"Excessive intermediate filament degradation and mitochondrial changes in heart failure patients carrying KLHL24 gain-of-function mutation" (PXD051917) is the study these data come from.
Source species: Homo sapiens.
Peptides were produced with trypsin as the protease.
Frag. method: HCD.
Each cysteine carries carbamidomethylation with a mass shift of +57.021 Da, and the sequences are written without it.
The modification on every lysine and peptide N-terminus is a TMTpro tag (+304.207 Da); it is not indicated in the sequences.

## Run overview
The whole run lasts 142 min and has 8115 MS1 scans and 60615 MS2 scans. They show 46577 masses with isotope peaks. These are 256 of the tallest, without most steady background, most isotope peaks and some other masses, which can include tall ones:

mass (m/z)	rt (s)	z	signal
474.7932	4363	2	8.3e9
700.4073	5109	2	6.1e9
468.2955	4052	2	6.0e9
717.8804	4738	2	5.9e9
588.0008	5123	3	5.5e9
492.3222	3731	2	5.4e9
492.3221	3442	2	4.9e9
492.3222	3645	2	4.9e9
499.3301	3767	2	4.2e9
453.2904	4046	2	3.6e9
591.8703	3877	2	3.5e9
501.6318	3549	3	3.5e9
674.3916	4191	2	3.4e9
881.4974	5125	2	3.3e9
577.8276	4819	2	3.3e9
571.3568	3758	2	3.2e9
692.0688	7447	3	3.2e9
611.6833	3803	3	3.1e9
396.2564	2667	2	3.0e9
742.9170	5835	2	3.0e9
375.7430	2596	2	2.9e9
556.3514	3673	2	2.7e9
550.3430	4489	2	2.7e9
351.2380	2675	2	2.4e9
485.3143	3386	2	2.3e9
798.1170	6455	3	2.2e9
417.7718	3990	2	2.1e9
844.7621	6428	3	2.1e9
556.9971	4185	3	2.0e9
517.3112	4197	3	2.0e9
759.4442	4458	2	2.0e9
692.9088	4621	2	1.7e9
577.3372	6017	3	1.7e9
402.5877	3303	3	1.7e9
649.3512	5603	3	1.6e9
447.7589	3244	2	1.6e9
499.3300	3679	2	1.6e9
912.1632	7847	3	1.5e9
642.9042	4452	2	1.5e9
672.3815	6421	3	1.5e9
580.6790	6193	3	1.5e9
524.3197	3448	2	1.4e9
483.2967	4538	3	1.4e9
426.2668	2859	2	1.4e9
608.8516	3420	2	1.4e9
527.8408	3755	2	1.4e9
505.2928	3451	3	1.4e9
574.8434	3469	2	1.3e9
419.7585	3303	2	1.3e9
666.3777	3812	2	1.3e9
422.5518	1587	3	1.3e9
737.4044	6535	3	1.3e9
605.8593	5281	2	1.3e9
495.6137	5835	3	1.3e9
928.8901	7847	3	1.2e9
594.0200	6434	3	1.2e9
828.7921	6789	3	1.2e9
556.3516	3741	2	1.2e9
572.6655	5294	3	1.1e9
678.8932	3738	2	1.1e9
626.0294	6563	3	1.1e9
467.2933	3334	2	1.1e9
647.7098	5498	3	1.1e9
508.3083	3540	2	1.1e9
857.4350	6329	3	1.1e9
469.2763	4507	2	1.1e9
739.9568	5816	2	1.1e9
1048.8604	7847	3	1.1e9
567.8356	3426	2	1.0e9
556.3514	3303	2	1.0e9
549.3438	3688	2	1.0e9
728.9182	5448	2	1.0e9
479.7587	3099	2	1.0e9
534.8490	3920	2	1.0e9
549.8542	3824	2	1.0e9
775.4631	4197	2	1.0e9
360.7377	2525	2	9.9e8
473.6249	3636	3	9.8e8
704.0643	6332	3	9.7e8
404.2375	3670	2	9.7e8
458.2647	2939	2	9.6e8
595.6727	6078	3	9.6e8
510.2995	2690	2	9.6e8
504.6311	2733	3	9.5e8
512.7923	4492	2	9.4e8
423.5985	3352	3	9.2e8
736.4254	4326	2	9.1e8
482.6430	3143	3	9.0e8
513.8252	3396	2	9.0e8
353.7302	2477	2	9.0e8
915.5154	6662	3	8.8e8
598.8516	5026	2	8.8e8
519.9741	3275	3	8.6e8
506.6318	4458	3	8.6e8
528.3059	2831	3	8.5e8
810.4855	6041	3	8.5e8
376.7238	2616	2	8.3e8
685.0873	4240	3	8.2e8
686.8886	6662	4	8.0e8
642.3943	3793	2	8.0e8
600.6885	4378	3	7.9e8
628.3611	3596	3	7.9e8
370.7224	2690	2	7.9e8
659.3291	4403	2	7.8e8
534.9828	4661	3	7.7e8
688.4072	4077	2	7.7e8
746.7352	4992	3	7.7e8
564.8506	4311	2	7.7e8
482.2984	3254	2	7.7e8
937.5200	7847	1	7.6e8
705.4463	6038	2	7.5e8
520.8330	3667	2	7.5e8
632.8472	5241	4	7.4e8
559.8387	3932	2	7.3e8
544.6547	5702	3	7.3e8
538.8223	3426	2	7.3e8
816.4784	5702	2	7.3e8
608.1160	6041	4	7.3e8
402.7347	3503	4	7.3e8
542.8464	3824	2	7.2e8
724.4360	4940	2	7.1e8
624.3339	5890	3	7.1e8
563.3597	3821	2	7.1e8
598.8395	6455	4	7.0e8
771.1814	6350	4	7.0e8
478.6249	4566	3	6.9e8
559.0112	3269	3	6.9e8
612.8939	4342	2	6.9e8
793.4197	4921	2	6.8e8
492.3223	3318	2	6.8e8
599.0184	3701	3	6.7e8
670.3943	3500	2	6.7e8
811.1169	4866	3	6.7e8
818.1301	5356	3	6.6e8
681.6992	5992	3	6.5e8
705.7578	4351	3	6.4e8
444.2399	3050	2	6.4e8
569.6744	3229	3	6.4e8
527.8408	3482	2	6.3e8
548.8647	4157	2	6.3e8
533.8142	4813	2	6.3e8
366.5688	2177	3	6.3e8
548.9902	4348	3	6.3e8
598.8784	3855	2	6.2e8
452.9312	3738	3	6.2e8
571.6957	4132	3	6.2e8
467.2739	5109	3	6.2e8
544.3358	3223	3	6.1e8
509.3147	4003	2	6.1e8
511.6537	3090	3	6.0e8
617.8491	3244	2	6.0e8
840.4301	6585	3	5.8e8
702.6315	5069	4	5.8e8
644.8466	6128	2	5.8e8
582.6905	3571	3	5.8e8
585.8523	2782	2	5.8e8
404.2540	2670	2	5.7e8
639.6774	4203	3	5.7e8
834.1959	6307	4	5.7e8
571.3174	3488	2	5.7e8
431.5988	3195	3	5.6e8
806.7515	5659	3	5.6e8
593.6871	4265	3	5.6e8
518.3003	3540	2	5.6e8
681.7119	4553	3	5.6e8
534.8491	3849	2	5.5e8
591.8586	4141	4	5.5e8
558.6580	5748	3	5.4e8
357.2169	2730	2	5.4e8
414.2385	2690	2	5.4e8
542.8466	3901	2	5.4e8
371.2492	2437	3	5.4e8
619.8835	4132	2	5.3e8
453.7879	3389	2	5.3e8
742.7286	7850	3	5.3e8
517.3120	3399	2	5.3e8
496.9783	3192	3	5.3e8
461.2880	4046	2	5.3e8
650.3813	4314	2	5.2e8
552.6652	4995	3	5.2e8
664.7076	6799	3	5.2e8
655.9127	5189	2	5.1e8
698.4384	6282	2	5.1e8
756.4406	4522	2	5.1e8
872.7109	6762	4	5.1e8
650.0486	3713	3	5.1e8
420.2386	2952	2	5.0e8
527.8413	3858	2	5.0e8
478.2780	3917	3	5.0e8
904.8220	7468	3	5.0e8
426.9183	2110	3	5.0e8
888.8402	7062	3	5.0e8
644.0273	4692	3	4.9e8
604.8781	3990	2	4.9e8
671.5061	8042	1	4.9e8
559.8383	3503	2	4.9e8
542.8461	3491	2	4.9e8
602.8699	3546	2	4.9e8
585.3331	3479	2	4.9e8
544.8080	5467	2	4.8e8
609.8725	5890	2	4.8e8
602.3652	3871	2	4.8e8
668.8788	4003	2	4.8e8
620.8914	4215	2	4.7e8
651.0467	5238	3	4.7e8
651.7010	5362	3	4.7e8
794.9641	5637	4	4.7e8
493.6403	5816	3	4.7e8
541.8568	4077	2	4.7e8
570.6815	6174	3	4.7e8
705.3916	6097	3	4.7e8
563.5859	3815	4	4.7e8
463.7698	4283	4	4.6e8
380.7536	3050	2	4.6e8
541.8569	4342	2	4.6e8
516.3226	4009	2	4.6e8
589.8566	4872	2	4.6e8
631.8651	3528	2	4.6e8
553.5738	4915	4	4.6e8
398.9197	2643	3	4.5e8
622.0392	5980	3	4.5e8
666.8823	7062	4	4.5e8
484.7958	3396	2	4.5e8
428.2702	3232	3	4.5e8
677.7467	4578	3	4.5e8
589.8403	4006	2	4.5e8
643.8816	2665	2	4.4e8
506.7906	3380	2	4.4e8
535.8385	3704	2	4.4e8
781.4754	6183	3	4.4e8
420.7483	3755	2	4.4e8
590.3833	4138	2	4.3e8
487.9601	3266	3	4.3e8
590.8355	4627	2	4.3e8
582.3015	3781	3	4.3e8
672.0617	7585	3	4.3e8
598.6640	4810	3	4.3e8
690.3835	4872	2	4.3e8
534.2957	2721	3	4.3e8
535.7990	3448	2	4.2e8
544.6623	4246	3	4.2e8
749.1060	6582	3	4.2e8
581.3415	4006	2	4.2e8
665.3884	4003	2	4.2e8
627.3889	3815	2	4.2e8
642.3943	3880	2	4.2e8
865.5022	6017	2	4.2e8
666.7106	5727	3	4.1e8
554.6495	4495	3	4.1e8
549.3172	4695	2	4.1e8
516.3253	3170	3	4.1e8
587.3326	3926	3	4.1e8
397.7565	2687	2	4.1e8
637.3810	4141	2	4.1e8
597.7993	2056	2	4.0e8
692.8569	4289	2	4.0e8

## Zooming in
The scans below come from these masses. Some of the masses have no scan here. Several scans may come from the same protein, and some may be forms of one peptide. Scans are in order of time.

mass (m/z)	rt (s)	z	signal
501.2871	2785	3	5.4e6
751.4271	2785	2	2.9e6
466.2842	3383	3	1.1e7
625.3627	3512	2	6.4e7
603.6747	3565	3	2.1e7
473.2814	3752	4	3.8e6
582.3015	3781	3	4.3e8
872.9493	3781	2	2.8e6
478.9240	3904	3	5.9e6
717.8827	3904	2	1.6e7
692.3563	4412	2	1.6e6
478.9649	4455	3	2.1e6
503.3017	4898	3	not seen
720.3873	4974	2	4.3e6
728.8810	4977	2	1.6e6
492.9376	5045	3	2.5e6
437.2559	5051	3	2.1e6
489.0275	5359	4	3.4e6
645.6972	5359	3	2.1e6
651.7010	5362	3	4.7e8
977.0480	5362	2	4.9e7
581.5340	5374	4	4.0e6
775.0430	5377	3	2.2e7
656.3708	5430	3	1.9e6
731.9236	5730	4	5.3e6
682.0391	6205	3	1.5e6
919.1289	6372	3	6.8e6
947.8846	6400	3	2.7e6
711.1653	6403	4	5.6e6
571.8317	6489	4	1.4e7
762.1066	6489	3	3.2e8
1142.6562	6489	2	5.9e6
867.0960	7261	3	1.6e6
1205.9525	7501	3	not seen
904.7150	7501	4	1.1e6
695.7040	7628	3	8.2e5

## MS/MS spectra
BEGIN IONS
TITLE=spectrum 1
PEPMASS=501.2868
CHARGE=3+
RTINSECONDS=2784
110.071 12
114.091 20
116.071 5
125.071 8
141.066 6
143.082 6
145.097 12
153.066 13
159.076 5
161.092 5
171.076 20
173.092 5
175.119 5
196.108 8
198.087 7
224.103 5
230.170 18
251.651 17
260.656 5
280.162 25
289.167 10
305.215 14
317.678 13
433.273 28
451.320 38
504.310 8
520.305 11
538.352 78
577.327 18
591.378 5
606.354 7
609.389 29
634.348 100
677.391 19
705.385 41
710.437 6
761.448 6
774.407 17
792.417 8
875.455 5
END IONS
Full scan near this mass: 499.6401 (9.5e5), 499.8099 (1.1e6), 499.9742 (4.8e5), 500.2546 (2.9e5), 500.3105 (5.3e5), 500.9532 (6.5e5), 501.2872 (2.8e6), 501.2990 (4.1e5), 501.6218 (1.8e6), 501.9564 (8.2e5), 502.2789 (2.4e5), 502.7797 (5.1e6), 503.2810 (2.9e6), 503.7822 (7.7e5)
Suggested sequence: QSGGASTASK (prob. 0.99)
Ion assignments: y1 451.320; y2 538.352; y3 609.389; y4 710.437; b1 433.273; b2 520.305; b3 577.327; b4 634.348; b5 705.385; b6 792.417; y3-H2O 591.378; b6-H2O 774.407; b7-H2O 875.455; a4 606.354; a5 677.391; AS-H2O internal 141.066; TA-CO internal 145.097; AS internal 159.076; TA internal 173.092; cleaved tag 305.215

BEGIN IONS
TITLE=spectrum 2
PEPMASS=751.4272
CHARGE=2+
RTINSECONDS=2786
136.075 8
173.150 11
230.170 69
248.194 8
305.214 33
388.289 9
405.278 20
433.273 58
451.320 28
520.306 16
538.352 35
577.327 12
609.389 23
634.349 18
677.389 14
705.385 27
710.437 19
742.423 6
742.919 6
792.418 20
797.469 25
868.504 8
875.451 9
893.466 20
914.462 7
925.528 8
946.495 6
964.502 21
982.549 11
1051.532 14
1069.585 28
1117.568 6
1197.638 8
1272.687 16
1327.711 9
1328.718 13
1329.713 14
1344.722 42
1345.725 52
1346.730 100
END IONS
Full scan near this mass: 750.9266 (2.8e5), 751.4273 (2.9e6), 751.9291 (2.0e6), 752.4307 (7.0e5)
The same neutral mass as scan 1, at another charge and at about the same time. The peaks in common include scan 1's b3, b4, b5, b6, y1, y2, y3 and y4.
Suggested sequence: QSGGASTASK (prob. 0.99)
Ion assignments: y1 451.320; y2 538.352; y3 609.389; y4 710.437; y5 797.469; y6 868.504; y7 925.528; y8 982.549; y9 1069.585; b1 433.273; b2 520.306; b3 577.327; b4 634.349; b5 705.385; b6 792.418; b7 893.466; b8 964.502; b9 1051.532; b7-H2O 875.451; b8-H2O 946.495; a1 405.278; a5 677.389; prec-H2O²⁺ 742.423; prec-NH3²⁺ 742.919; cleaved tag 305.214

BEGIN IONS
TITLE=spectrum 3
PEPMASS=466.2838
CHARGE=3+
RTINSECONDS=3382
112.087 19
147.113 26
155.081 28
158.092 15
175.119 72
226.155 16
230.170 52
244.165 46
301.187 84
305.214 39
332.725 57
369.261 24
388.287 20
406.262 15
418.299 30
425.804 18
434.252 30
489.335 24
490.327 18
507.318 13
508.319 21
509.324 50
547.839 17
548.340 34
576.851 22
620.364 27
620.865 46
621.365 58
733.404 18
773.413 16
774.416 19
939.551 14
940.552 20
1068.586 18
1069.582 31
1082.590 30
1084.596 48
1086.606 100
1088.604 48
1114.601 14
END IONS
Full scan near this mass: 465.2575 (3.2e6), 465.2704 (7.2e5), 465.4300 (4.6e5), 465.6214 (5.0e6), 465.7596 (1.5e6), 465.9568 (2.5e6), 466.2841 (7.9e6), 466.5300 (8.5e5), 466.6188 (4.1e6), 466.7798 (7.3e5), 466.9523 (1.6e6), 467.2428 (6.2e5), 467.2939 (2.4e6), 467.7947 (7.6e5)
Suggested sequence: LAEDGKR (prob. 0.95)
Ion assignments: y1 175.119; y3²⁺ 332.725; b1 418.299; b2 489.335; b4 733.404; y1-NH3 158.092; immonium R-NH3 112.087; cleaved tag 305.214

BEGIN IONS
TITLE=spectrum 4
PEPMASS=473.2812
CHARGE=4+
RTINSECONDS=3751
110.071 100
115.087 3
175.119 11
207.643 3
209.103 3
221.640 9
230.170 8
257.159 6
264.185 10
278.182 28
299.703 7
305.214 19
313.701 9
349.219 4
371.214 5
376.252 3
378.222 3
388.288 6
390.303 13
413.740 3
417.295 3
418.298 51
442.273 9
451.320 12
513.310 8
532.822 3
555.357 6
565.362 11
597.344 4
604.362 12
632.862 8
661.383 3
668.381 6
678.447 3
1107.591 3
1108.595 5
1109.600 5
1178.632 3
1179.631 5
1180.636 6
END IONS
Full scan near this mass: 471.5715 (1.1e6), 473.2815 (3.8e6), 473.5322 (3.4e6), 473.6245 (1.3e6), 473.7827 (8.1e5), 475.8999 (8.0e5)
Suggested sequence: LHAAEQESLKR (prob. 0.99)
Ion assignments: y1 175.119; y6²⁺ 532.822; y7²⁺ 597.344; y8²⁺ 632.862; y9²⁺ 668.381; b1 418.298; b2 555.357; b2²⁺ 278.182; b3²⁺ 313.701; b4²⁺ 349.219; b5²⁺ 413.740; a1 390.303; HA internal 209.103; immonium H 110.071; cleaved tag 305.214

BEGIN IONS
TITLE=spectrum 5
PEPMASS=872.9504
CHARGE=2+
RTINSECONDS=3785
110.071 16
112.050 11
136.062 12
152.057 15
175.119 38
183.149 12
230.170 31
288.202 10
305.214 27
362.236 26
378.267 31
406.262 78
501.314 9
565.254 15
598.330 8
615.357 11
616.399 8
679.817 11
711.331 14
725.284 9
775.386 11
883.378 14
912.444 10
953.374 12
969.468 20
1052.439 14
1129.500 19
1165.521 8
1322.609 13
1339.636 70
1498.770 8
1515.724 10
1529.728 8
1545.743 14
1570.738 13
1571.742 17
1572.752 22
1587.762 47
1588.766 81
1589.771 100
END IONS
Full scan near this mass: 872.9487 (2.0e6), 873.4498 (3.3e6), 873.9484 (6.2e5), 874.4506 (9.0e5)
Suggested sequence: TPLCGHCNNVIR (prob. 0.99)
Ion assignments: y1 175.119; y2 288.202; y4 501.314; y5 615.357; y6 775.386; y7 912.444; y8 969.468; y9 1129.500; y9²⁺ 565.254; y11 1339.636; b1 406.262; b3 616.399; b9²⁺ 679.817; y5-NH3 598.330; y11-NH3 1322.609; a1 378.267; PLCGHC internal 725.284; immonium H 110.071; cleaved tag 305.214

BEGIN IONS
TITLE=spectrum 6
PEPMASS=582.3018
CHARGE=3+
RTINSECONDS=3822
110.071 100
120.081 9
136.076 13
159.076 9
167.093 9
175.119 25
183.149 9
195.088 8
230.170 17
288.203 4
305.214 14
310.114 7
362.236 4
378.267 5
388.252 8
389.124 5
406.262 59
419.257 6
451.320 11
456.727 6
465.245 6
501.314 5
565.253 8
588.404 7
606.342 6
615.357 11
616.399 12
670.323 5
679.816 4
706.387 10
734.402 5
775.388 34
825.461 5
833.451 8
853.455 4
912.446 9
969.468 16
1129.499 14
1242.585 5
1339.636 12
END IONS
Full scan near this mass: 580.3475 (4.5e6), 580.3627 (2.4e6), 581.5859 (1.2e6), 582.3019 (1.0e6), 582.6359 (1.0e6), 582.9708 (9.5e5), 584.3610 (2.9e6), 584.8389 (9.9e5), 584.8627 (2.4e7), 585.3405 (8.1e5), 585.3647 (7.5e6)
Same neutral mass as scan 5, in a different charge state. Recurring here: that scan's y4, y5, y6, y7, y8, y9, y9²⁺ and y11.
Suggested sequence: TPLCGHCNNVIR (prob. 0.99)
Ion assignments: y1 175.119; y2 288.203; y4 501.314; y5 615.357; y6 775.388; y7 912.446; y7²⁺ 456.727; y8 969.468; y9 1129.499; y9²⁺ 565.253; y10 1242.585; y11 1339.636; y11²⁺ 670.323; b1 406.262; b3 616.399; b5 833.451; b9²⁺ 679.816; a1 378.267; a3 588.404; GH-CO internal 167.093; GH internal 195.088; CNN internal 389.124; immonium H 110.071; cleaved tag 305.214

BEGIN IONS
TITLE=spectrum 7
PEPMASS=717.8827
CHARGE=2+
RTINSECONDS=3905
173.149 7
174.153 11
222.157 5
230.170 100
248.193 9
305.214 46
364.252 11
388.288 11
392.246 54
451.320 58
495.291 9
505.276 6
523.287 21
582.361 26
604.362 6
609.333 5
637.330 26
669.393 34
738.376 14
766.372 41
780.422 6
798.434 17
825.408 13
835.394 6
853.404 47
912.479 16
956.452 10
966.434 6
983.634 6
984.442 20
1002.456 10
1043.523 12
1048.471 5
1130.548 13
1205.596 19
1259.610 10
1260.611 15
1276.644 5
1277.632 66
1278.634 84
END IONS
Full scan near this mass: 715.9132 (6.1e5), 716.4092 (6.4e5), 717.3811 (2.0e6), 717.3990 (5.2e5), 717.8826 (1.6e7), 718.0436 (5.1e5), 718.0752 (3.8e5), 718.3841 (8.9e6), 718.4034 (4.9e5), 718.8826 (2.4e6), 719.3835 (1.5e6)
Suggested sequence: SMNESMK (prob. 0.99)
Ion assignments: y1 451.320; y2 582.361; y3 669.393; y4 798.434; y5 912.479; y6 1043.523; b1 392.246; b2 523.287; b3 637.330; b4 766.372; b5 853.404; b6 984.442; y4-H2O 780.422; b2-H2O 505.276; b5-H2O 835.394; b6-H2O 966.434; a1 364.252; a2 495.291; a3 609.333; a4 738.376; a5 825.408; a6 956.452; cleaved tag 305.214

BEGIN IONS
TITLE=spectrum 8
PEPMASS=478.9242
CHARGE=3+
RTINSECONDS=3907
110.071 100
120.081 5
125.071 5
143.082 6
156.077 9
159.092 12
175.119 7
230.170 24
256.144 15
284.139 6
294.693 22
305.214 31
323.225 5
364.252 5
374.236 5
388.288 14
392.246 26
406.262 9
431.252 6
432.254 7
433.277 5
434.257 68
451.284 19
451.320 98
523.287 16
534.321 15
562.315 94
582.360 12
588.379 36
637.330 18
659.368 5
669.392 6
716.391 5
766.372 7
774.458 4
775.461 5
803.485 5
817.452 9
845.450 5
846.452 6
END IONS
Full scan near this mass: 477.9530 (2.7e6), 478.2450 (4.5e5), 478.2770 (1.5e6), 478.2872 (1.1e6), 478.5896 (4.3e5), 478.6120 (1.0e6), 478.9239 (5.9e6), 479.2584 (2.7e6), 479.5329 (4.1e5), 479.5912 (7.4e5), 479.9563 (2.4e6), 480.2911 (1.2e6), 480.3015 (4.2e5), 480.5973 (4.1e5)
The same neutral mass as scan 7, in a different charge state and at about the same time. Recurring here: scan 7's b1, b2, b3, b4, y1, y2 and y3.
Suggested sequence: SMNESMK (prob. 0.99)
Ion assignments: y1 451.320; y2 582.360; y3 669.392; b1 392.246; b2 523.287; b3 637.330; b4 766.372; a1 364.252; cleaved tag 305.214

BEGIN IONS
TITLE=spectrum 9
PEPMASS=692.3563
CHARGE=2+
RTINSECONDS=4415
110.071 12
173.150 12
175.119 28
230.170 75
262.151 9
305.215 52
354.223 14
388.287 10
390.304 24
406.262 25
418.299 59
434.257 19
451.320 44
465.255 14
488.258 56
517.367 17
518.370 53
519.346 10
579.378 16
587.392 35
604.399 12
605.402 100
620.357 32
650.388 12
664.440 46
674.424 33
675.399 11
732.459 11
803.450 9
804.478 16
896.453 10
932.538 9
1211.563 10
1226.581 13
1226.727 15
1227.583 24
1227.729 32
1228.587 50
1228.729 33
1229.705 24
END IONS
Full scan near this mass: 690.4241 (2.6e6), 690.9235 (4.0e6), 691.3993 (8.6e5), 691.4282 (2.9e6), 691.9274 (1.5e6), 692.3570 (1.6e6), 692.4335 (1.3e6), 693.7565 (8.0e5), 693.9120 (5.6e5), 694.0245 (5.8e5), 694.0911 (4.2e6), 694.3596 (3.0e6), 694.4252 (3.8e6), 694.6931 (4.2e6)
Suggested sequence: TLMMDANQR (prob. 0.90)
Ion assignments: y1 175.119; y4 488.258; b1 406.262; b2 519.346; b3 650.388; b5 896.453; cleaved tag 305.215

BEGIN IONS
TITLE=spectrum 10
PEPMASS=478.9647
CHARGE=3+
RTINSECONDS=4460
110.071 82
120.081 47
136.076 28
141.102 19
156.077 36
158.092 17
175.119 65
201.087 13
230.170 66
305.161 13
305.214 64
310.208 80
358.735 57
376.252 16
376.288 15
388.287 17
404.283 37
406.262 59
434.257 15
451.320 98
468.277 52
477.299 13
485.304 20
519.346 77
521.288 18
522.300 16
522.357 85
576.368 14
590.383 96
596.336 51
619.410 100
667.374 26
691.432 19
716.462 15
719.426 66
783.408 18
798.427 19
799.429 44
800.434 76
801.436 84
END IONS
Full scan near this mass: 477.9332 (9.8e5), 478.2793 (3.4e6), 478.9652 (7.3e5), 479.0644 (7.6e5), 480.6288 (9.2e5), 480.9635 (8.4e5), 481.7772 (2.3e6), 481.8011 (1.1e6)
Suggested sequence: TLAEPPAK (prob. 0.99)
Ion assignments: y1 451.320; y2 522.357; y3 619.410; y3²⁺ 310.208; y4 716.462; y4²⁺ 358.735; b1 406.262; b2 519.346; b3 590.383; b4 719.426; a4 691.432; AE internal 201.087; cleaved tag 305.214

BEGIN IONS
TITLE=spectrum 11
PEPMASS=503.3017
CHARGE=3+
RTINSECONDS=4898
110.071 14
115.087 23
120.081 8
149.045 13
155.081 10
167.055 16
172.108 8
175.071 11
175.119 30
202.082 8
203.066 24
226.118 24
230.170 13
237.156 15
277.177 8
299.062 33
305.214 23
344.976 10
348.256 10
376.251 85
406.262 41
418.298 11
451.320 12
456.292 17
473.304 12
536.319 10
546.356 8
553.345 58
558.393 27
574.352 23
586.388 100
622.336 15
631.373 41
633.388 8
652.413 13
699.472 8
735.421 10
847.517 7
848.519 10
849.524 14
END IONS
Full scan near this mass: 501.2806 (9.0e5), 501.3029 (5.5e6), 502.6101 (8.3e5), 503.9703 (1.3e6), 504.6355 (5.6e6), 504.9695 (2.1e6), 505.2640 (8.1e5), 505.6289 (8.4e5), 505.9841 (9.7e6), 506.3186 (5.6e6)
Suggested sequence: TPAGPQVPPLAR (prob. 0.99)
Ion assignments: y1 175.119; y4 456.292; y5 553.345; y5²⁺ 277.177; y6 652.413; b1 406.262; b3 574.352; b4 631.373; y5-NH3 536.319; a3 546.356; PAG internal 226.118; cleaved tag 305.214

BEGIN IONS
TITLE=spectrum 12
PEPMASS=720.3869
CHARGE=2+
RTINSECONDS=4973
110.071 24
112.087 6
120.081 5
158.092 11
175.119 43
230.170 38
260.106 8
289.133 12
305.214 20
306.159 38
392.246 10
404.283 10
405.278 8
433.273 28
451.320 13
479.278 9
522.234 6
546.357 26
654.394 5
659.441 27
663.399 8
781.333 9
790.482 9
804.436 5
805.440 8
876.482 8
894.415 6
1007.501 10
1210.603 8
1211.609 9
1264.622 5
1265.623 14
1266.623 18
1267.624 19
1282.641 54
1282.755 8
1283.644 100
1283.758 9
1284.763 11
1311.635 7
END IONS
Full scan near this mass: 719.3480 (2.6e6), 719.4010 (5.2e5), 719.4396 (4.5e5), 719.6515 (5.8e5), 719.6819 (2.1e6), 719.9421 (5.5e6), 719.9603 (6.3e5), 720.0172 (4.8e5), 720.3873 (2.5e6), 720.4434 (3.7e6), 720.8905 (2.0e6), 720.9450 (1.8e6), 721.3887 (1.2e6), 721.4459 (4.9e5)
Suggested sequence: QLIMQSEMR (prob. 0.99)
Ion assignments: y1 175.119; y2 306.159; y4 522.234; y6 781.333; y7 894.415; y8 1007.501; b1 433.273; b2 546.357; b3 659.441; b4 790.482; y1-NH3 158.092; y2-NH3 289.133; a1 405.278; immonium R-NH3 112.087; cleaved tag 305.214

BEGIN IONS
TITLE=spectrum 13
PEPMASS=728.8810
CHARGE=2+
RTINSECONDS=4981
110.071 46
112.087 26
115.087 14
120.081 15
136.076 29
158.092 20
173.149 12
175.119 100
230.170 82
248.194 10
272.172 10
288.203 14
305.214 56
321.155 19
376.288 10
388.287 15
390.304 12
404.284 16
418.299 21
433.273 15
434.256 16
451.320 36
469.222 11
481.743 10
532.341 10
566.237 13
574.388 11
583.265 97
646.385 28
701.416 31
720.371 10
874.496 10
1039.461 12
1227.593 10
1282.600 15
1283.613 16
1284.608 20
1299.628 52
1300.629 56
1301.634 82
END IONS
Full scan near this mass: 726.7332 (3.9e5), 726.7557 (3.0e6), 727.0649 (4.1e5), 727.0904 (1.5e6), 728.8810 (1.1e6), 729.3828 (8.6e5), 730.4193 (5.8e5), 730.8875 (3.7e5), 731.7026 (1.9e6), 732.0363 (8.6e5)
Suggested sequence: INNIDNMYR (prob. 0.99)
Ion assignments: y1 175.119; y3 469.222; y4 583.265; y8 1039.461; b1 418.299; b2 532.341; b3 646.385; b5 874.496; y1-NH3 158.092; y2-NH3 321.155; y4-NH3 566.237; a1 390.304; prec-NH3²⁺ 720.371; immonium R-NH3 112.087; immonium Y 136.076; cleaved tag 305.214

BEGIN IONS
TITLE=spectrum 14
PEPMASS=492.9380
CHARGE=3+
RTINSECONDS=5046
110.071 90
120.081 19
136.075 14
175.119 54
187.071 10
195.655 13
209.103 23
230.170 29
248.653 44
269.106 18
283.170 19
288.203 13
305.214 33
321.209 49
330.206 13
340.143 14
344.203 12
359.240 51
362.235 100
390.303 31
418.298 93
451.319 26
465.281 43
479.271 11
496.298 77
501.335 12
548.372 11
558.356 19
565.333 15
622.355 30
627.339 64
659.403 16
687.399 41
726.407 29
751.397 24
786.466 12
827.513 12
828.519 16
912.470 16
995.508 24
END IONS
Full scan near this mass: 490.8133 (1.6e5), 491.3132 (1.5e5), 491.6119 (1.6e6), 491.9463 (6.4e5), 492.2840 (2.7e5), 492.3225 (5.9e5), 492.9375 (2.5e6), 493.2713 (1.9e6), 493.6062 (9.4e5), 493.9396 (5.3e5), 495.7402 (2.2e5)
Suggested sequence: IM(ox)GEVMHALR (prob. 0.99)
Ion assignments: y1 175.119; y2 288.203; y3 359.240; y4 496.298; y4²⁺ 248.653; y5 627.339; y6 726.407; y8 912.470; b1 418.298; b2 565.333; b3 622.355; b4 751.397; y4-NH3 479.271; y9-CH4SO 995.508; b2-CH4SO 501.335; b3-CH4SO 558.356; b4-CH4SO 687.399; b5-CH4SO 786.466; a1 390.303; GE internal 187.071; HA internal 209.103; MH internal 269.106; MHA internal 340.143; immonium H 110.071; cleaved tag 305.214

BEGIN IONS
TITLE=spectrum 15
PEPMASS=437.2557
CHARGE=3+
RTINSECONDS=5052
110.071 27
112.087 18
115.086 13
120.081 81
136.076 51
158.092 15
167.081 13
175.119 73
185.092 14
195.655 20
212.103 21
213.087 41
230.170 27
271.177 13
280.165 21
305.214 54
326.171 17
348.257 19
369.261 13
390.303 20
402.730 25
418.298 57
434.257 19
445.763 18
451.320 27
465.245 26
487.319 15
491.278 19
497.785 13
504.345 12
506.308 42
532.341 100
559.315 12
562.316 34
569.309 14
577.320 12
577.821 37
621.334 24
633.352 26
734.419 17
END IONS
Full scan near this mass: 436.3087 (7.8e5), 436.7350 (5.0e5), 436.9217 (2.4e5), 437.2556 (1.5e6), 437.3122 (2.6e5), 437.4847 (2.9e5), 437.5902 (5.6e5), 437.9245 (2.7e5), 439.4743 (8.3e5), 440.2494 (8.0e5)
Suggested sequence: DRIDAFLR (prob. 0.99)
Ion assignments: y1 175.119; y4 506.308; y5 621.334; y6 734.419; y7²⁺ 445.763; b4²⁺ 402.730; y1-NH3 158.092; y2-NH3 271.177; b2-NH3 559.315; immonium R-NH3 112.087; immonium F 120.081; cleaved tag 305.214

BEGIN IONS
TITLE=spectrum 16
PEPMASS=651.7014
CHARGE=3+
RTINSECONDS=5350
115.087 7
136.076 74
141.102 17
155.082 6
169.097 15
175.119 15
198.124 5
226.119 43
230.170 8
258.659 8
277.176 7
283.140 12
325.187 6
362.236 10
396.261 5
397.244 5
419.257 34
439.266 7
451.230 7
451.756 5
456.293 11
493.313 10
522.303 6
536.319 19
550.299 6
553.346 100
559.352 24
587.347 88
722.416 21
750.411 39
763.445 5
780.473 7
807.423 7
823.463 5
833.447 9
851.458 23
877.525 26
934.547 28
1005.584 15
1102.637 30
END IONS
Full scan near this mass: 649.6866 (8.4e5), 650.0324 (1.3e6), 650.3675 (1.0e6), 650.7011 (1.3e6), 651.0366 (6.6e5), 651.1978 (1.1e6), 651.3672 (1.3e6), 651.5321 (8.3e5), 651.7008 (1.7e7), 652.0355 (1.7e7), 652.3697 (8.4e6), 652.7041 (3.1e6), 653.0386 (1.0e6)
Against scan 11, the neutral mass is about 445.20 Da heavier. The peaks in common include scan 11's y1, y4, y5 and y5²⁺. Shifted by that mass: that scan's b1 to 851.458 (b6 here).
Suggested sequence: GGPAYTPAGPQVPPLAR (prob. 0.99)
Ion assignments: y1 175.119; y4 456.293; y5 553.346; y5²⁺ 277.176; y7 780.473; y8 877.525; y8²⁺ 439.266; y9 934.547; y10 1005.584; y11 1102.637; b1 362.236; b2 419.257; b4 587.347; b5 750.411; b6 851.458; y5-NH3 536.319; y7-NH3 763.445; b6-H2O 833.447; a4 559.352; a5 722.416; a6 823.463; PA-CO internal 141.102; GP internal 155.082; PA internal 169.097; PQ-CO internal 198.124; PQ internal 226.119; GPQ internal 283.140; PQV internal 325.187; PAGPQ internal 451.230; PAGPQV internal 550.299; immonium Y 136.076

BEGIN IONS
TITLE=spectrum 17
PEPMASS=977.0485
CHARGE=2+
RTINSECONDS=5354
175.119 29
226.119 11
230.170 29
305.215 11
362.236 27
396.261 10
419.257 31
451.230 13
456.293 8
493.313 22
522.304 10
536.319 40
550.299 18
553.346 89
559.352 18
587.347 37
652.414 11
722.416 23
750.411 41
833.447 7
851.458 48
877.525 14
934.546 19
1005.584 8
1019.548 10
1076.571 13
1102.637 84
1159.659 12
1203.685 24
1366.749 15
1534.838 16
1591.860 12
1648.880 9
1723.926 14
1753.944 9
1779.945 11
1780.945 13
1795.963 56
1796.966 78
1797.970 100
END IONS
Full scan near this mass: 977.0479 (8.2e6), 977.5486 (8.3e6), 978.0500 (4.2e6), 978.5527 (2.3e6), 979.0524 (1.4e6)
The same neutral mass as scan 16, at another charge and at about the same time. Shared peaks include that scan's b6, y1, y4, y5, y8, y9, y10 and y11.
Suggested sequence: GGPAYTPAGPQVPPLAR (prob. 0.99)
Ion assignments: y1 175.119; y4 456.293; y5 553.346; y6 652.414; y8 877.525; y9 934.546; y10 1005.584; y11 1102.637; y12 1203.685; y13 1366.749; y15 1534.838; y16 1591.860; b1 362.236; b2 419.257; b4 587.347; b5 750.411; b6 851.458; b8 1019.548; b9 1076.571; y5-NH3 536.319; b6-H2O 833.447; a4 559.352; a5 722.416; PQ internal 226.119; PAGPQ internal 451.230; PAGPQV internal 550.299; cleaved tag 305.215

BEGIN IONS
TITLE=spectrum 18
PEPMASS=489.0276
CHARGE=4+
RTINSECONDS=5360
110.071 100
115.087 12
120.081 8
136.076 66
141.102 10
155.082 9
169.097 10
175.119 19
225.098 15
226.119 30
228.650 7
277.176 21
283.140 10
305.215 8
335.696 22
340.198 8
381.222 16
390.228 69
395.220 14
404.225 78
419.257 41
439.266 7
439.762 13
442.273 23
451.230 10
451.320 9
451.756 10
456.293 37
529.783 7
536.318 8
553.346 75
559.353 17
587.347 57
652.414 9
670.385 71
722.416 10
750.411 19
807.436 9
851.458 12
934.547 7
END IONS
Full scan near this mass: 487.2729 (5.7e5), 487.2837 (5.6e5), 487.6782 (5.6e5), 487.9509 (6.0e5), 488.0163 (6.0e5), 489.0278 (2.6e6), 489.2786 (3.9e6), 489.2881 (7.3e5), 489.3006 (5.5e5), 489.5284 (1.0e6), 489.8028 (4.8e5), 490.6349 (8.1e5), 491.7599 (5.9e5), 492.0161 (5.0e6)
The same neutral mass as scan 16, in a different charge state and at about the same time. The peaks in common include scan 16's b5, b6, y1, y4, y5, y5²⁺, y8²⁺ and y9.
Suggested sequence: GGPAYTPAGPQVPPLAR (prob. 0.99)
Ion assignments: y1 175.119; y4 456.293; y4²⁺ 228.650; y5 553.346; y5²⁺ 277.176; y6 652.414; y8²⁺ 439.266; y9 934.547; b2 419.257; b4 587.347; b5 750.411; b6 851.458; y5-NH3 536.318; a4 559.353; a5 722.416; GPA internal 226.119; GPQ internal 283.140; PAGPQ internal 451.230; immonium Y 136.076; cleaved tag 305.215

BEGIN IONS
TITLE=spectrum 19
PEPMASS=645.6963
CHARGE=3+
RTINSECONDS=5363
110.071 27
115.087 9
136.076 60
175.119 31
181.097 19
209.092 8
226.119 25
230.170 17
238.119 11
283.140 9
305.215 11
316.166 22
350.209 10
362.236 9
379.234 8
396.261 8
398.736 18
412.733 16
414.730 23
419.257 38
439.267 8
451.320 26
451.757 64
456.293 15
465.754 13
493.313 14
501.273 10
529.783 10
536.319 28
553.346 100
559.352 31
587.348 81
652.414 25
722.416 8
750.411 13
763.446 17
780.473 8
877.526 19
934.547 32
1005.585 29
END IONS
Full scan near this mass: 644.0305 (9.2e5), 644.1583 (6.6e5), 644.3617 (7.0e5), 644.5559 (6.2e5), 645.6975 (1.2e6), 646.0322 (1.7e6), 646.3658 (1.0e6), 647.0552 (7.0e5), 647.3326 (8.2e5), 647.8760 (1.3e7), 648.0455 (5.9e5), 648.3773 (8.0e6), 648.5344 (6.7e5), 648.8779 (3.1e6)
Against scan 18, the neutral mass is about 18.01 Da lighter. Recurring here: scan 18's b4, b5, y1, y4, y5, y6, y8²⁺ and y9.
Suggested sequence: GGPAYT(-h2o)PAGPQVPPLAR (prob. 0.85)
Ion assignments: y1 175.119; y4 456.293; y5 553.346; y6 652.414; y7 780.473; y8 877.526; y8²⁺ 439.267; y9 934.547; y10 1005.585; b1 362.236; b2 419.257; b4 587.348; b5 750.411; y5-NH3 536.319; y7-NH3 763.446; a4 559.352; a5 722.416; T(-h2o)P internal 181.097; PQ internal 226.119; GPQ internal 283.140; PPLA internal 379.234; immonium Y 136.076; cleaved tag 305.215

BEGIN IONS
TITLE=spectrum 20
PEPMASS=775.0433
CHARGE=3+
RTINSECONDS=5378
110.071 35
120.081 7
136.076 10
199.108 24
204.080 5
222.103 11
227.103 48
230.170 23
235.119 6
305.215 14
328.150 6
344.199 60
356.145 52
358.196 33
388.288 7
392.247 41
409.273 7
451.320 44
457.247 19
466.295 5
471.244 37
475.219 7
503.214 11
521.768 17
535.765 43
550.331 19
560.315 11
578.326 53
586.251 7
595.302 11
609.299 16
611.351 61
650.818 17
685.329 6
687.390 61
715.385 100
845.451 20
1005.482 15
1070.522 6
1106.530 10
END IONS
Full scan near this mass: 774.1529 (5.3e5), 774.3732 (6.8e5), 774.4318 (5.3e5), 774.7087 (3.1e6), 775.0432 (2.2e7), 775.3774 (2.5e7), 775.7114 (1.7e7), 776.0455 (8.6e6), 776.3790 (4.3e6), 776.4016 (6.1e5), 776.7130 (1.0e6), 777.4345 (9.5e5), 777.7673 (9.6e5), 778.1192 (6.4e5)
Suggested sequence: SWHPEEFTCAYCK (prob. 0.99)
Ion assignments: y1 451.320; y2 611.351; y4 845.451; y5 1005.482; y6 1106.530; b1 392.247; b2 578.326; b3 715.385; b3²⁺ 358.196; b5²⁺ 471.244; b6 1070.522; b6²⁺ 535.765; b7²⁺ 609.299; b2-H2O 560.315; b8-H2O²⁺ 650.818; a2 550.331; a3 687.390; PE-CO internal 199.108; PE internal 227.103; HP internal 235.119; PEE internal 356.145; PEEF internal 503.214; immonium H 110.071; immonium F 120.081; immonium Y 136.076; cleaved tag 305.215

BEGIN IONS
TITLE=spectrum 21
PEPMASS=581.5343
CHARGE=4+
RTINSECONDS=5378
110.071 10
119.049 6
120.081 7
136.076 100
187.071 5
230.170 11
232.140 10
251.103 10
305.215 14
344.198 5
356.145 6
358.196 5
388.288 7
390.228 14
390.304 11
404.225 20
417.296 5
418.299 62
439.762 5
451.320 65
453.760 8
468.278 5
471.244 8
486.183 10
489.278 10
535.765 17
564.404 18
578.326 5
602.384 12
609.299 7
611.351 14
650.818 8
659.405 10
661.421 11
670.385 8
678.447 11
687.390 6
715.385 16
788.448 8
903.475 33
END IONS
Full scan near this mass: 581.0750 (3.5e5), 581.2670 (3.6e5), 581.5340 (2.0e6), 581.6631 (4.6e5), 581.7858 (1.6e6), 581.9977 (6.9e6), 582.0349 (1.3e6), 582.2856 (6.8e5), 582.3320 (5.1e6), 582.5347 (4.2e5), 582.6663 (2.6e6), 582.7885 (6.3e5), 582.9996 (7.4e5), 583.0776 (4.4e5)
The same neutral mass as scan 20, at another charge and at about the same time. The peaks in common include that scan's b2, b3, b3²⁺, b5²⁺, b6²⁺, b7²⁺, y1 and y2.
Suggested sequence: SWHPEEFTCAYCK (prob. 0.99)
Ion assignments: y1 451.320; y2 611.351; b2 578.326; b3 715.385; b3²⁺ 358.196; b5²⁺ 471.244; b6²⁺ 535.765; b7²⁺ 609.299; b8-H2O²⁺ 650.818; a3 687.390; PEE internal 356.145; immonium H 110.071; immonium F 120.081; immonium Y 136.076; cleaved tag 305.215

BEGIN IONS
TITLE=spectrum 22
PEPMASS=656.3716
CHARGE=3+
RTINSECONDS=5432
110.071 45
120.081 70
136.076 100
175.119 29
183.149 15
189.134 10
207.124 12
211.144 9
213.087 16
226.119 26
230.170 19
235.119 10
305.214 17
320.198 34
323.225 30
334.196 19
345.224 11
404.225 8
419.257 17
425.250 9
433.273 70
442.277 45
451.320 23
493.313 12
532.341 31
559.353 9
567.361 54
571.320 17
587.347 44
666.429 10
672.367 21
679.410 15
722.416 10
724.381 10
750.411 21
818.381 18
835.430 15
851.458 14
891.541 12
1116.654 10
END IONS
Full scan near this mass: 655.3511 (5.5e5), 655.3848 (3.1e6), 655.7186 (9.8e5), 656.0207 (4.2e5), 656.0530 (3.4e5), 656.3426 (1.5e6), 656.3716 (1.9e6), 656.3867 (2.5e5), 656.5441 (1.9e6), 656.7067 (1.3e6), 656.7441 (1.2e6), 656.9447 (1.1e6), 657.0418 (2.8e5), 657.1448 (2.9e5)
Relative to scan 17, this peptide measures about 14.01 Da heavier. The peaks in common include that scan's b2, b4, b5 and b6. Moved by the same mass: scan 17's y1 to 189.134, y5 to 567.361, y6 to 666.429, y8 to 891.541, y11 to 1116.654.
Suggested sequence: GGPAYTPAGPQVPPLAR(me) (prob. 0.75)
Ion assignments: y1 189.134; y5 567.361; y6 666.429; y8 891.541; y11 1116.654; b2 419.257; b4 587.347; b5 750.411; b6 851.458; a4 559.353; a5 722.416; GPA internal 226.119; immonium Y 136.076; cleaved tag 305.214

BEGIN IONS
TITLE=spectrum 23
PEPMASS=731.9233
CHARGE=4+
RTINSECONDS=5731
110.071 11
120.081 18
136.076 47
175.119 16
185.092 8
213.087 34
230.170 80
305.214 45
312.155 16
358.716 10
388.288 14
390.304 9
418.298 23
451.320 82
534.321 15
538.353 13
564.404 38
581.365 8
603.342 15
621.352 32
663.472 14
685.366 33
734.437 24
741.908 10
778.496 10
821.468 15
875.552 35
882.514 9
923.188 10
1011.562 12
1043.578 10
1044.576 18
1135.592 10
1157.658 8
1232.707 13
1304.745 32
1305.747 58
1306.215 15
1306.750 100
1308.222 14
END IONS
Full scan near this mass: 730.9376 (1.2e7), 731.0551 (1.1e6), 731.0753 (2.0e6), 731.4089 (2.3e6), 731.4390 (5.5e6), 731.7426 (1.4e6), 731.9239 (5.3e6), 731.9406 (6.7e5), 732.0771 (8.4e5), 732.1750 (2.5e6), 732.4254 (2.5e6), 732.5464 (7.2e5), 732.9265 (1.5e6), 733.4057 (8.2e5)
Suggested sequence: MKGEAEDILETEKSK (prob. 0.90)
Ion assignments: y1 451.320; y2 538.353; b7²⁺ 685.366; b8²⁺ 741.908; cleaved tag 305.214

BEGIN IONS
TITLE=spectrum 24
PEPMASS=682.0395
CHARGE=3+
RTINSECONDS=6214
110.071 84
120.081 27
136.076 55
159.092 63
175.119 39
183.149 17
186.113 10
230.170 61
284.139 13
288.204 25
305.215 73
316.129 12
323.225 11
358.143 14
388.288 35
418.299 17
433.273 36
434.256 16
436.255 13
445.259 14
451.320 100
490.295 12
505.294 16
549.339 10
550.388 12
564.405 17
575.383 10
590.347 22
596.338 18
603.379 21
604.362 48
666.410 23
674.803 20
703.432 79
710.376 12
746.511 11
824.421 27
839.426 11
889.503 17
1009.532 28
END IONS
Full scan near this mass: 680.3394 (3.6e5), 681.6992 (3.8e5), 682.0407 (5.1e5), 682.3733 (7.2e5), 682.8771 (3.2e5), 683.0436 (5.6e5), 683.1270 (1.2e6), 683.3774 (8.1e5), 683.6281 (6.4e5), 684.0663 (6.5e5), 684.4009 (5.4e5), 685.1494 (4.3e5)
Suggested sequence: EAVVWEAASMSQK (prob. 0.99)
Ion assignments: y1 451.320; y3 666.410; b1 434.256; b2 505.294; b3 604.362; b4 703.432; b5 889.503; y7-NH3 1009.532; immonium W 159.092; cleaved tag 305.215

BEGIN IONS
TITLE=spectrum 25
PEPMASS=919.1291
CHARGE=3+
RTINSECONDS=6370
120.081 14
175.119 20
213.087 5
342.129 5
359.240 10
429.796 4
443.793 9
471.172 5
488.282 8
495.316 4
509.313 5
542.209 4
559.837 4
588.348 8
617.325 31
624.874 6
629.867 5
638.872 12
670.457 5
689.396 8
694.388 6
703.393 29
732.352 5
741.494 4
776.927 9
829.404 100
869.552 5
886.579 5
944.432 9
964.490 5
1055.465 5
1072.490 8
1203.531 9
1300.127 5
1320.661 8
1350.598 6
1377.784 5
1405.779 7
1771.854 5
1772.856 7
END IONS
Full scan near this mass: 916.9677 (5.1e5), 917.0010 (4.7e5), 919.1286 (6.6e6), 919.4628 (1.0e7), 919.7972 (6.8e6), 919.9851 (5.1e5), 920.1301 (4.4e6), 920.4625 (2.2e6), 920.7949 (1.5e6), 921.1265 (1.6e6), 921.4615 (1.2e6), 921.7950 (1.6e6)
Suggested sequence: RILAQMTGTEFMQDPDEEALR (prob. 0.99)
Ion assignments: y1 175.119; y3 359.240; y4 488.282; y5 617.325; y6 732.352; y7 829.404; y8 944.432; y9 1072.490; y10 1203.531; y11 1350.598; b5 886.579; b5²⁺ 443.793; b6²⁺ 509.313; b7²⁺ 559.837; b8²⁺ 588.348; b9²⁺ 638.872; b10 1405.779; b10²⁺ 703.393; b11²⁺ 776.927; y9-NH3 1055.465; b3-NH3 670.457; b4-NH3 741.494; b5-NH3 869.552; b9-H2O²⁺ 629.867; b10-H2O²⁺ 694.388; a10 1377.784; DP internal 213.087; PDE internal 342.129; PDEE internal 471.172; PDEEA internal 542.209; immonium F 120.081

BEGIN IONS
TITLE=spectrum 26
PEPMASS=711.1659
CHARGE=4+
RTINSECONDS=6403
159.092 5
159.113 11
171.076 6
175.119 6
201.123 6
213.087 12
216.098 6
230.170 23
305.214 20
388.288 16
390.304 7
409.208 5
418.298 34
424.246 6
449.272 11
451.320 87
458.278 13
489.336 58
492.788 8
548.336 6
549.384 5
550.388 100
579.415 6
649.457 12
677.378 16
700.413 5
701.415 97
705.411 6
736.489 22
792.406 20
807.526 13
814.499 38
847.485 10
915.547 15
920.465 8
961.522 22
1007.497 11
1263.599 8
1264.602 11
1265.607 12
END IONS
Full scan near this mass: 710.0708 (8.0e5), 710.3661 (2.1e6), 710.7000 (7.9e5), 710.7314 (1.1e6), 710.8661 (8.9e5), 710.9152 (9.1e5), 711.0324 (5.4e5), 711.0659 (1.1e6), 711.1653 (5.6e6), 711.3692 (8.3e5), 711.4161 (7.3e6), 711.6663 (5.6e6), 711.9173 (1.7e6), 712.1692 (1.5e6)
Suggested sequence: IAPDLTSQDKEDIASVVK (prob. 0.99)
Ion assignments: y1 451.320; y2 550.388; y3 649.457; y4 736.489; y5 807.526; b1 418.298; b2 489.336; b4 701.415; b5 814.499; b6 915.547; b12²⁺ 961.522; a1 390.304; PD internal 213.087; SQ internal 216.098; DK internal 548.336; DKE internal 677.378; DKED internal 792.406; cleaved tag 305.214

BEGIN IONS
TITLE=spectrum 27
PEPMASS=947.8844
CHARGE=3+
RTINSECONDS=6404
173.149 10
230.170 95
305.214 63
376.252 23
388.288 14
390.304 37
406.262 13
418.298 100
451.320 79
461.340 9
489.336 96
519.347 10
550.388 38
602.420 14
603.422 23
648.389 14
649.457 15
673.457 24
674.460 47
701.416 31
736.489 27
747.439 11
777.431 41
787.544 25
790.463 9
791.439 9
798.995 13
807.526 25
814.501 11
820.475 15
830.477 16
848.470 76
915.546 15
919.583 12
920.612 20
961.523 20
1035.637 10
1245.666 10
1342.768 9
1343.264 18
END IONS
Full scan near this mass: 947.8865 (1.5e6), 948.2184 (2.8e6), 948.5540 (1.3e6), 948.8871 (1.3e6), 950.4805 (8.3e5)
The same neutral mass as scan 26, in a different charge state and at about the same time. Shared peaks include that scan's b5, b6, b12²⁺, y1, y2, y3, y4 and y5.
Suggested sequence: IAPDLTSQDKEDIASVVK (prob. 0.99)
Ion assignments: y1 451.320; y2 550.388; y3 649.457; y4 736.489; y5 807.526; y6 920.612; y7 1035.637; y9²⁺ 798.995; b1 418.298; b2 489.336; b4 701.416; b5 814.501; b6 915.546; b9 1245.666; b12²⁺ 961.523; b10-H2O²⁺ 830.477; a1 390.304; a2 461.340; KEDI internal 790.463; cleaved tag 305.214

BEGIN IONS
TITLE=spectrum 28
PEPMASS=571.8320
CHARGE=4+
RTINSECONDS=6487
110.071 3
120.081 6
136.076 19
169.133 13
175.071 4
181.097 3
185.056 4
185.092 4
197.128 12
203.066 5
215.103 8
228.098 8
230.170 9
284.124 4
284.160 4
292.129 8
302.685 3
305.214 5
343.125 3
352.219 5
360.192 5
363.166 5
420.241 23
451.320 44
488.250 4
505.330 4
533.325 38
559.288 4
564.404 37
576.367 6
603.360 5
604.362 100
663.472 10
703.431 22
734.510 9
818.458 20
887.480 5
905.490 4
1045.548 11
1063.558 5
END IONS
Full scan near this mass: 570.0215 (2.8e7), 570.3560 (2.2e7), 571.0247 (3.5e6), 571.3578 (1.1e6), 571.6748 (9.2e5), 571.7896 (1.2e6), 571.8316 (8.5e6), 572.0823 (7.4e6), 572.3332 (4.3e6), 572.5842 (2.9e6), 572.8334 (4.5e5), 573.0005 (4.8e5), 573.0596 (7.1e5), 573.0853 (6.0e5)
Suggested sequence: DLAVDSASPVYQAVIK (prob. 0.99)
Ion assignments: y1 451.320; y2 564.404; y3 663.472; y4 734.510; b1 420.241; b2 533.325; b3 604.362; b4 703.431; b5 818.458; b6 905.490; b8 1063.558; b6-H2O 887.480; b8-H2O 1045.548; a2 505.330; a3 576.367; PV-CO internal 169.133; DS-CO internal 175.071; DS-H2O internal 185.056; SP internal 185.092; PV internal 197.128; DS internal 203.066; VD internal 215.103; SPV internal 284.160; YQ internal 292.129; PVY internal 360.192; YQA internal 363.166; PVYQ internal 488.250; PVYQA internal 559.288; immonium Y 136.076; cleaved tag 305.214

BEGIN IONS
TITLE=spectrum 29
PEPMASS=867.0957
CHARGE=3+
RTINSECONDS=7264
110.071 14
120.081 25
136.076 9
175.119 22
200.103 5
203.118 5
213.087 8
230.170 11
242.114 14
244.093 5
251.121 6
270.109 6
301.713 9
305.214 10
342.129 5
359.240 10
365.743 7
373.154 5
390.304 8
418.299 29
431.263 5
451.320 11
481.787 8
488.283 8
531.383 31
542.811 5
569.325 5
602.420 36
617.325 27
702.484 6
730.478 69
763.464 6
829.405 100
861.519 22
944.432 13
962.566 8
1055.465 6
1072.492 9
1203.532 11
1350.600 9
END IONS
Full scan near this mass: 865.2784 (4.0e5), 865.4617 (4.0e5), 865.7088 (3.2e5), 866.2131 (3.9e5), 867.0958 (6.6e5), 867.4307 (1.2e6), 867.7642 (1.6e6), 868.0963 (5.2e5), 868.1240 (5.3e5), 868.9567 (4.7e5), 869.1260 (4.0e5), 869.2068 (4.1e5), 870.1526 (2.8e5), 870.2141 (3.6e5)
Against scan 25, this peptide measures about 156.10 Da lighter. The peaks in common include scan 25's y3, y4, y5, y7, y8, y9, y10 and y11. Moved by the same mass: that scan's b5 to 730.478 (b4 here).
Suggested sequence: ILAQMTGTEFMQDPDEEALR (prob. 0.99)
Ion assignments: y1 175.119; y3 359.240; y4 488.283; y5 617.325; y7 829.405; y8 944.432; y9 1072.492; y10 1203.532; y11 1350.600; b1 418.299; b2 531.383; b3 602.420; b4 730.478; b5 861.519; b6 962.566; y9-NH3 1055.465; a1 390.304; a4 702.484; AQ internal 200.103; DP internal 213.087; QD internal 244.093; PDE internal 342.129; immonium F 120.081; cleaved tag 305.214

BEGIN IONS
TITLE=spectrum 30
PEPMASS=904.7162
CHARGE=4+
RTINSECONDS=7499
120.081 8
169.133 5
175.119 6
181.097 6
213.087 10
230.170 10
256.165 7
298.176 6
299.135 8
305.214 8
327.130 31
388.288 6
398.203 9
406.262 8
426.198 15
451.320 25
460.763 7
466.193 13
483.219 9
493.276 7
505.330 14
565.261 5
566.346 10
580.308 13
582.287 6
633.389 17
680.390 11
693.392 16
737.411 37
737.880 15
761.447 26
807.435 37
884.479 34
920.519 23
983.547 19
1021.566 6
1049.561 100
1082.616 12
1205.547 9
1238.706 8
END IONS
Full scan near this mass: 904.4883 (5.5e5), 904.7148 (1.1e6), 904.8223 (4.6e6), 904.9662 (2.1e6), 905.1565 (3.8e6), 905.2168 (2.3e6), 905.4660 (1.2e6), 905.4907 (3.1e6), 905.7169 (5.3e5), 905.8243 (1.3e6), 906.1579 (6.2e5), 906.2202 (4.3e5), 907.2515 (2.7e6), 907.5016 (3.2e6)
Suggested sequence: TVQQPTESEPVTINIQDLLSCSNFAVQHR (prob. 0.60)
Ion assignments: y1 175.119; y10 1205.547; b1 406.262; b2 505.330; b3 633.389; b4 761.447; immonium F 120.081; cleaved tag 305.214
Another precursor seems to contribute: GMSLNLEPDNVGVVVFGNDK, 3+, precursor 904.82. Ions: y1 451.320; b2 493.276; y2 566.346; b3 580.308; y3 680.390; b4 693.392; y4 737.411; b5 807.435; y5 884.479; b6 920.519; y6 983.547; b7 1049.561; y7 1082.616; y9 1238.706

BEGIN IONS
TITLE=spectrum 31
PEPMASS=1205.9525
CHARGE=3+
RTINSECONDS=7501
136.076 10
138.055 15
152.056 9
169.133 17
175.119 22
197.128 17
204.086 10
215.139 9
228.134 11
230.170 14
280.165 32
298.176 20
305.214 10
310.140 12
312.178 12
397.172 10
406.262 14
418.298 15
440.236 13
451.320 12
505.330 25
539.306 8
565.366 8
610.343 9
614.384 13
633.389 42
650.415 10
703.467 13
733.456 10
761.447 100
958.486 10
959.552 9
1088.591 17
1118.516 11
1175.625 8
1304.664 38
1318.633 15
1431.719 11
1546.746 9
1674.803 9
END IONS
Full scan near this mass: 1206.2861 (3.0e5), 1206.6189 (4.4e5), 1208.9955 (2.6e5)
Suggested sequence: TVQQPTESEPVTINIQDLLSCSNFAVQHR (prob. 0.99)
Ion assignments: y1 175.119; y2 312.178; y3 440.236; y4 539.306; y5 610.343; y8 958.486; y9 1118.516; y11 1318.633; y12 1431.719; y13 1546.746; y14 1674.803; b1 406.262; b2 505.330; b3 633.389; b4 761.447; b6 959.552; b7 1088.591; b8 1175.625; b9 1304.664; a4 733.456; PV-CO internal 169.133; PV internal 197.128; TI internal 215.139; VQ internal 228.134; PVT-H2O internal 280.165; PVT internal 298.176; cleaved tag 305.214

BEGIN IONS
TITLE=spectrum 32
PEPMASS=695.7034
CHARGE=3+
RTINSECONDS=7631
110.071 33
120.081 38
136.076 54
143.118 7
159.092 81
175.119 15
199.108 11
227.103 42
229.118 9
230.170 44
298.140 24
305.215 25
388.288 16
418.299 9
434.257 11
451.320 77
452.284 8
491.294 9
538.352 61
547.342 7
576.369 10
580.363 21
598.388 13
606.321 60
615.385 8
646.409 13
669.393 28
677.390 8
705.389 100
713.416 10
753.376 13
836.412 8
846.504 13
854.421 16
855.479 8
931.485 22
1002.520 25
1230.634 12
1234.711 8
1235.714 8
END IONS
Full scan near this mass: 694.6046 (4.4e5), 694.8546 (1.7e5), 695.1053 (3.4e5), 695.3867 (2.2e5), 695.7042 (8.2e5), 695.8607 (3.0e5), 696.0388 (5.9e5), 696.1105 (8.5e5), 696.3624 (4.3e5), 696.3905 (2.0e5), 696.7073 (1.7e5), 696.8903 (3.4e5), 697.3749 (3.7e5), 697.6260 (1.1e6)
Suggested sequence: WDVPEAVEWMSK (prob. 0.99)
Ion assignments: y1 451.320; y2 538.352; y3 669.393; y4 855.479; b1 491.294; b2 606.321; b3 705.389; b5 931.485; b6 1002.520; b8 1230.634; a3 677.390; PE-CO internal 199.108; PE internal 227.103; VE internal 229.118; PEA internal 298.140; immonium W 159.092; cleaved tag 305.215

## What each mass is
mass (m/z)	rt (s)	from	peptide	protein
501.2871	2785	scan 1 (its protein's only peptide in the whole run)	QSGGASTASK	DDX3Y (rests on one peptide)
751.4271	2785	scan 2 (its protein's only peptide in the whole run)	QSGGASTASK	DDX3Y (rests on one peptide)
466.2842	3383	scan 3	LAEDGKR	MATN2
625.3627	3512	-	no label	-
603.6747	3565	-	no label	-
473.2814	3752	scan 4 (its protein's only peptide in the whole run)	LHAAEQESLKR	MGAT4B (rests on one peptide)
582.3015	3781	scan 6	TPLCGHCNNVIR	LDB3
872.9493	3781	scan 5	TPLCGHCNNVIR	LDB3
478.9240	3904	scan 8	SMNESMK	PLGRKT
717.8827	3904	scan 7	SMNESMK	PLGRKT
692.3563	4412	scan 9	TLMMDANQR	ENOSF1
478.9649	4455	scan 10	TLAEPPAK	NOL6
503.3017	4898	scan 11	TPAGPQVPPLAR	LDB3
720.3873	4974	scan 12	QLIMQSEMR	PLGRKT
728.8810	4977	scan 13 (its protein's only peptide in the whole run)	INNIDNMYR	TRMT5 (rests on one peptide)
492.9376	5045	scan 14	IM(ox)GEVMHALR	LDB3
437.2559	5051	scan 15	DRIDAFLR	NOL6
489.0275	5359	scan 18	GGPAYTPAGPQVPPLAR	LDB3
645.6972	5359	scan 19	GGPAYT(-h2o)PAGPQVPPLAR	LDB3
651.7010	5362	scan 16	GGPAYTPAGPQVPPLAR	LDB3
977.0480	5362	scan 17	GGPAYTPAGPQVPPLAR	LDB3
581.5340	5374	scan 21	SWHPEEFTCAYCK	LDB3
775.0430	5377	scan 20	SWHPEEFTCAYCK	LDB3
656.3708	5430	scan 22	GGPAYTPAGPQVPPLAR(me) (uncertain)	LDB3, if the peptide is right
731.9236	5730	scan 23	MKGEAEDILETEKSK	PLGRKT
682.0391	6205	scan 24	EAVVWEAASMSQK	NOL6
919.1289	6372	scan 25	RILAQMTGTEFMQDPDEEALR	LDB3
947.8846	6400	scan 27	IAPDLTSQDKEDIASVVK	DHODH
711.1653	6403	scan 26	IAPDLTSQDKEDIASVVK	DHODH
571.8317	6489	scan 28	DLAVDSASPVYQAVIK	LDB3
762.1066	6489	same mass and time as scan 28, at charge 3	DLAVDSASPVYQAVIK	LDB3
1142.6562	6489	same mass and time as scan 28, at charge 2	DLAVDSASPVYQAVIK	LDB3
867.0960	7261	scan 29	ILAQMTGTEFMQDPDEEALR	LDB3
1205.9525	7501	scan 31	TVQQPTESEPVTINIQDLLSCSNFAVQHR	MATN2
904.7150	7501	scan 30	TVQQPTESEPVTINIQDLLSCSNFAVQHR (uncertain)	MATN2, if the peptide is right
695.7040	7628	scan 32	WDVPEAVEWMSK	ENOSF1

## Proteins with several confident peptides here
- Scans 3 and 31: 2 peptides of Matrilin-2 (MATN2, O00339). These scans cover residues 311-317 and 855-883 of its 956 residues. Scan 30 may belong here too.
- Scans 5, 6, 11, 14, 16, 17, 18, 19, 20, 21, 25, 28 and 29: 8 peptides of LIM domain-binding protein 3 (LDB3, O75112). These scans cover residues 236-251, 276-296, 517-533, 548-559, 569-581 and 617-626 of its 727 residues. Scan 22 may belong here too.
- Scans 7, 8, 12 and 23: 3 peptides of Plasminogen receptor (KT) (PLGRKT, Q9HBL7). These scans cover residues 8-14, 31-39 and 106-120 of its 147 residues.
- Scans 9 and 32: 2 peptides of Mitochondrial enolase superfamily member 1 (ENOSF1, Q7L5Y1). These scans cover residues 246-266 of its 443 residues.
- Scans 10, 15 and 24: 3 peptides of Nucleolar protein 6 (NOL6, Q9H6R4). These scans cover residues 40-47, 103-110 and 599-611 of its 1146 residues.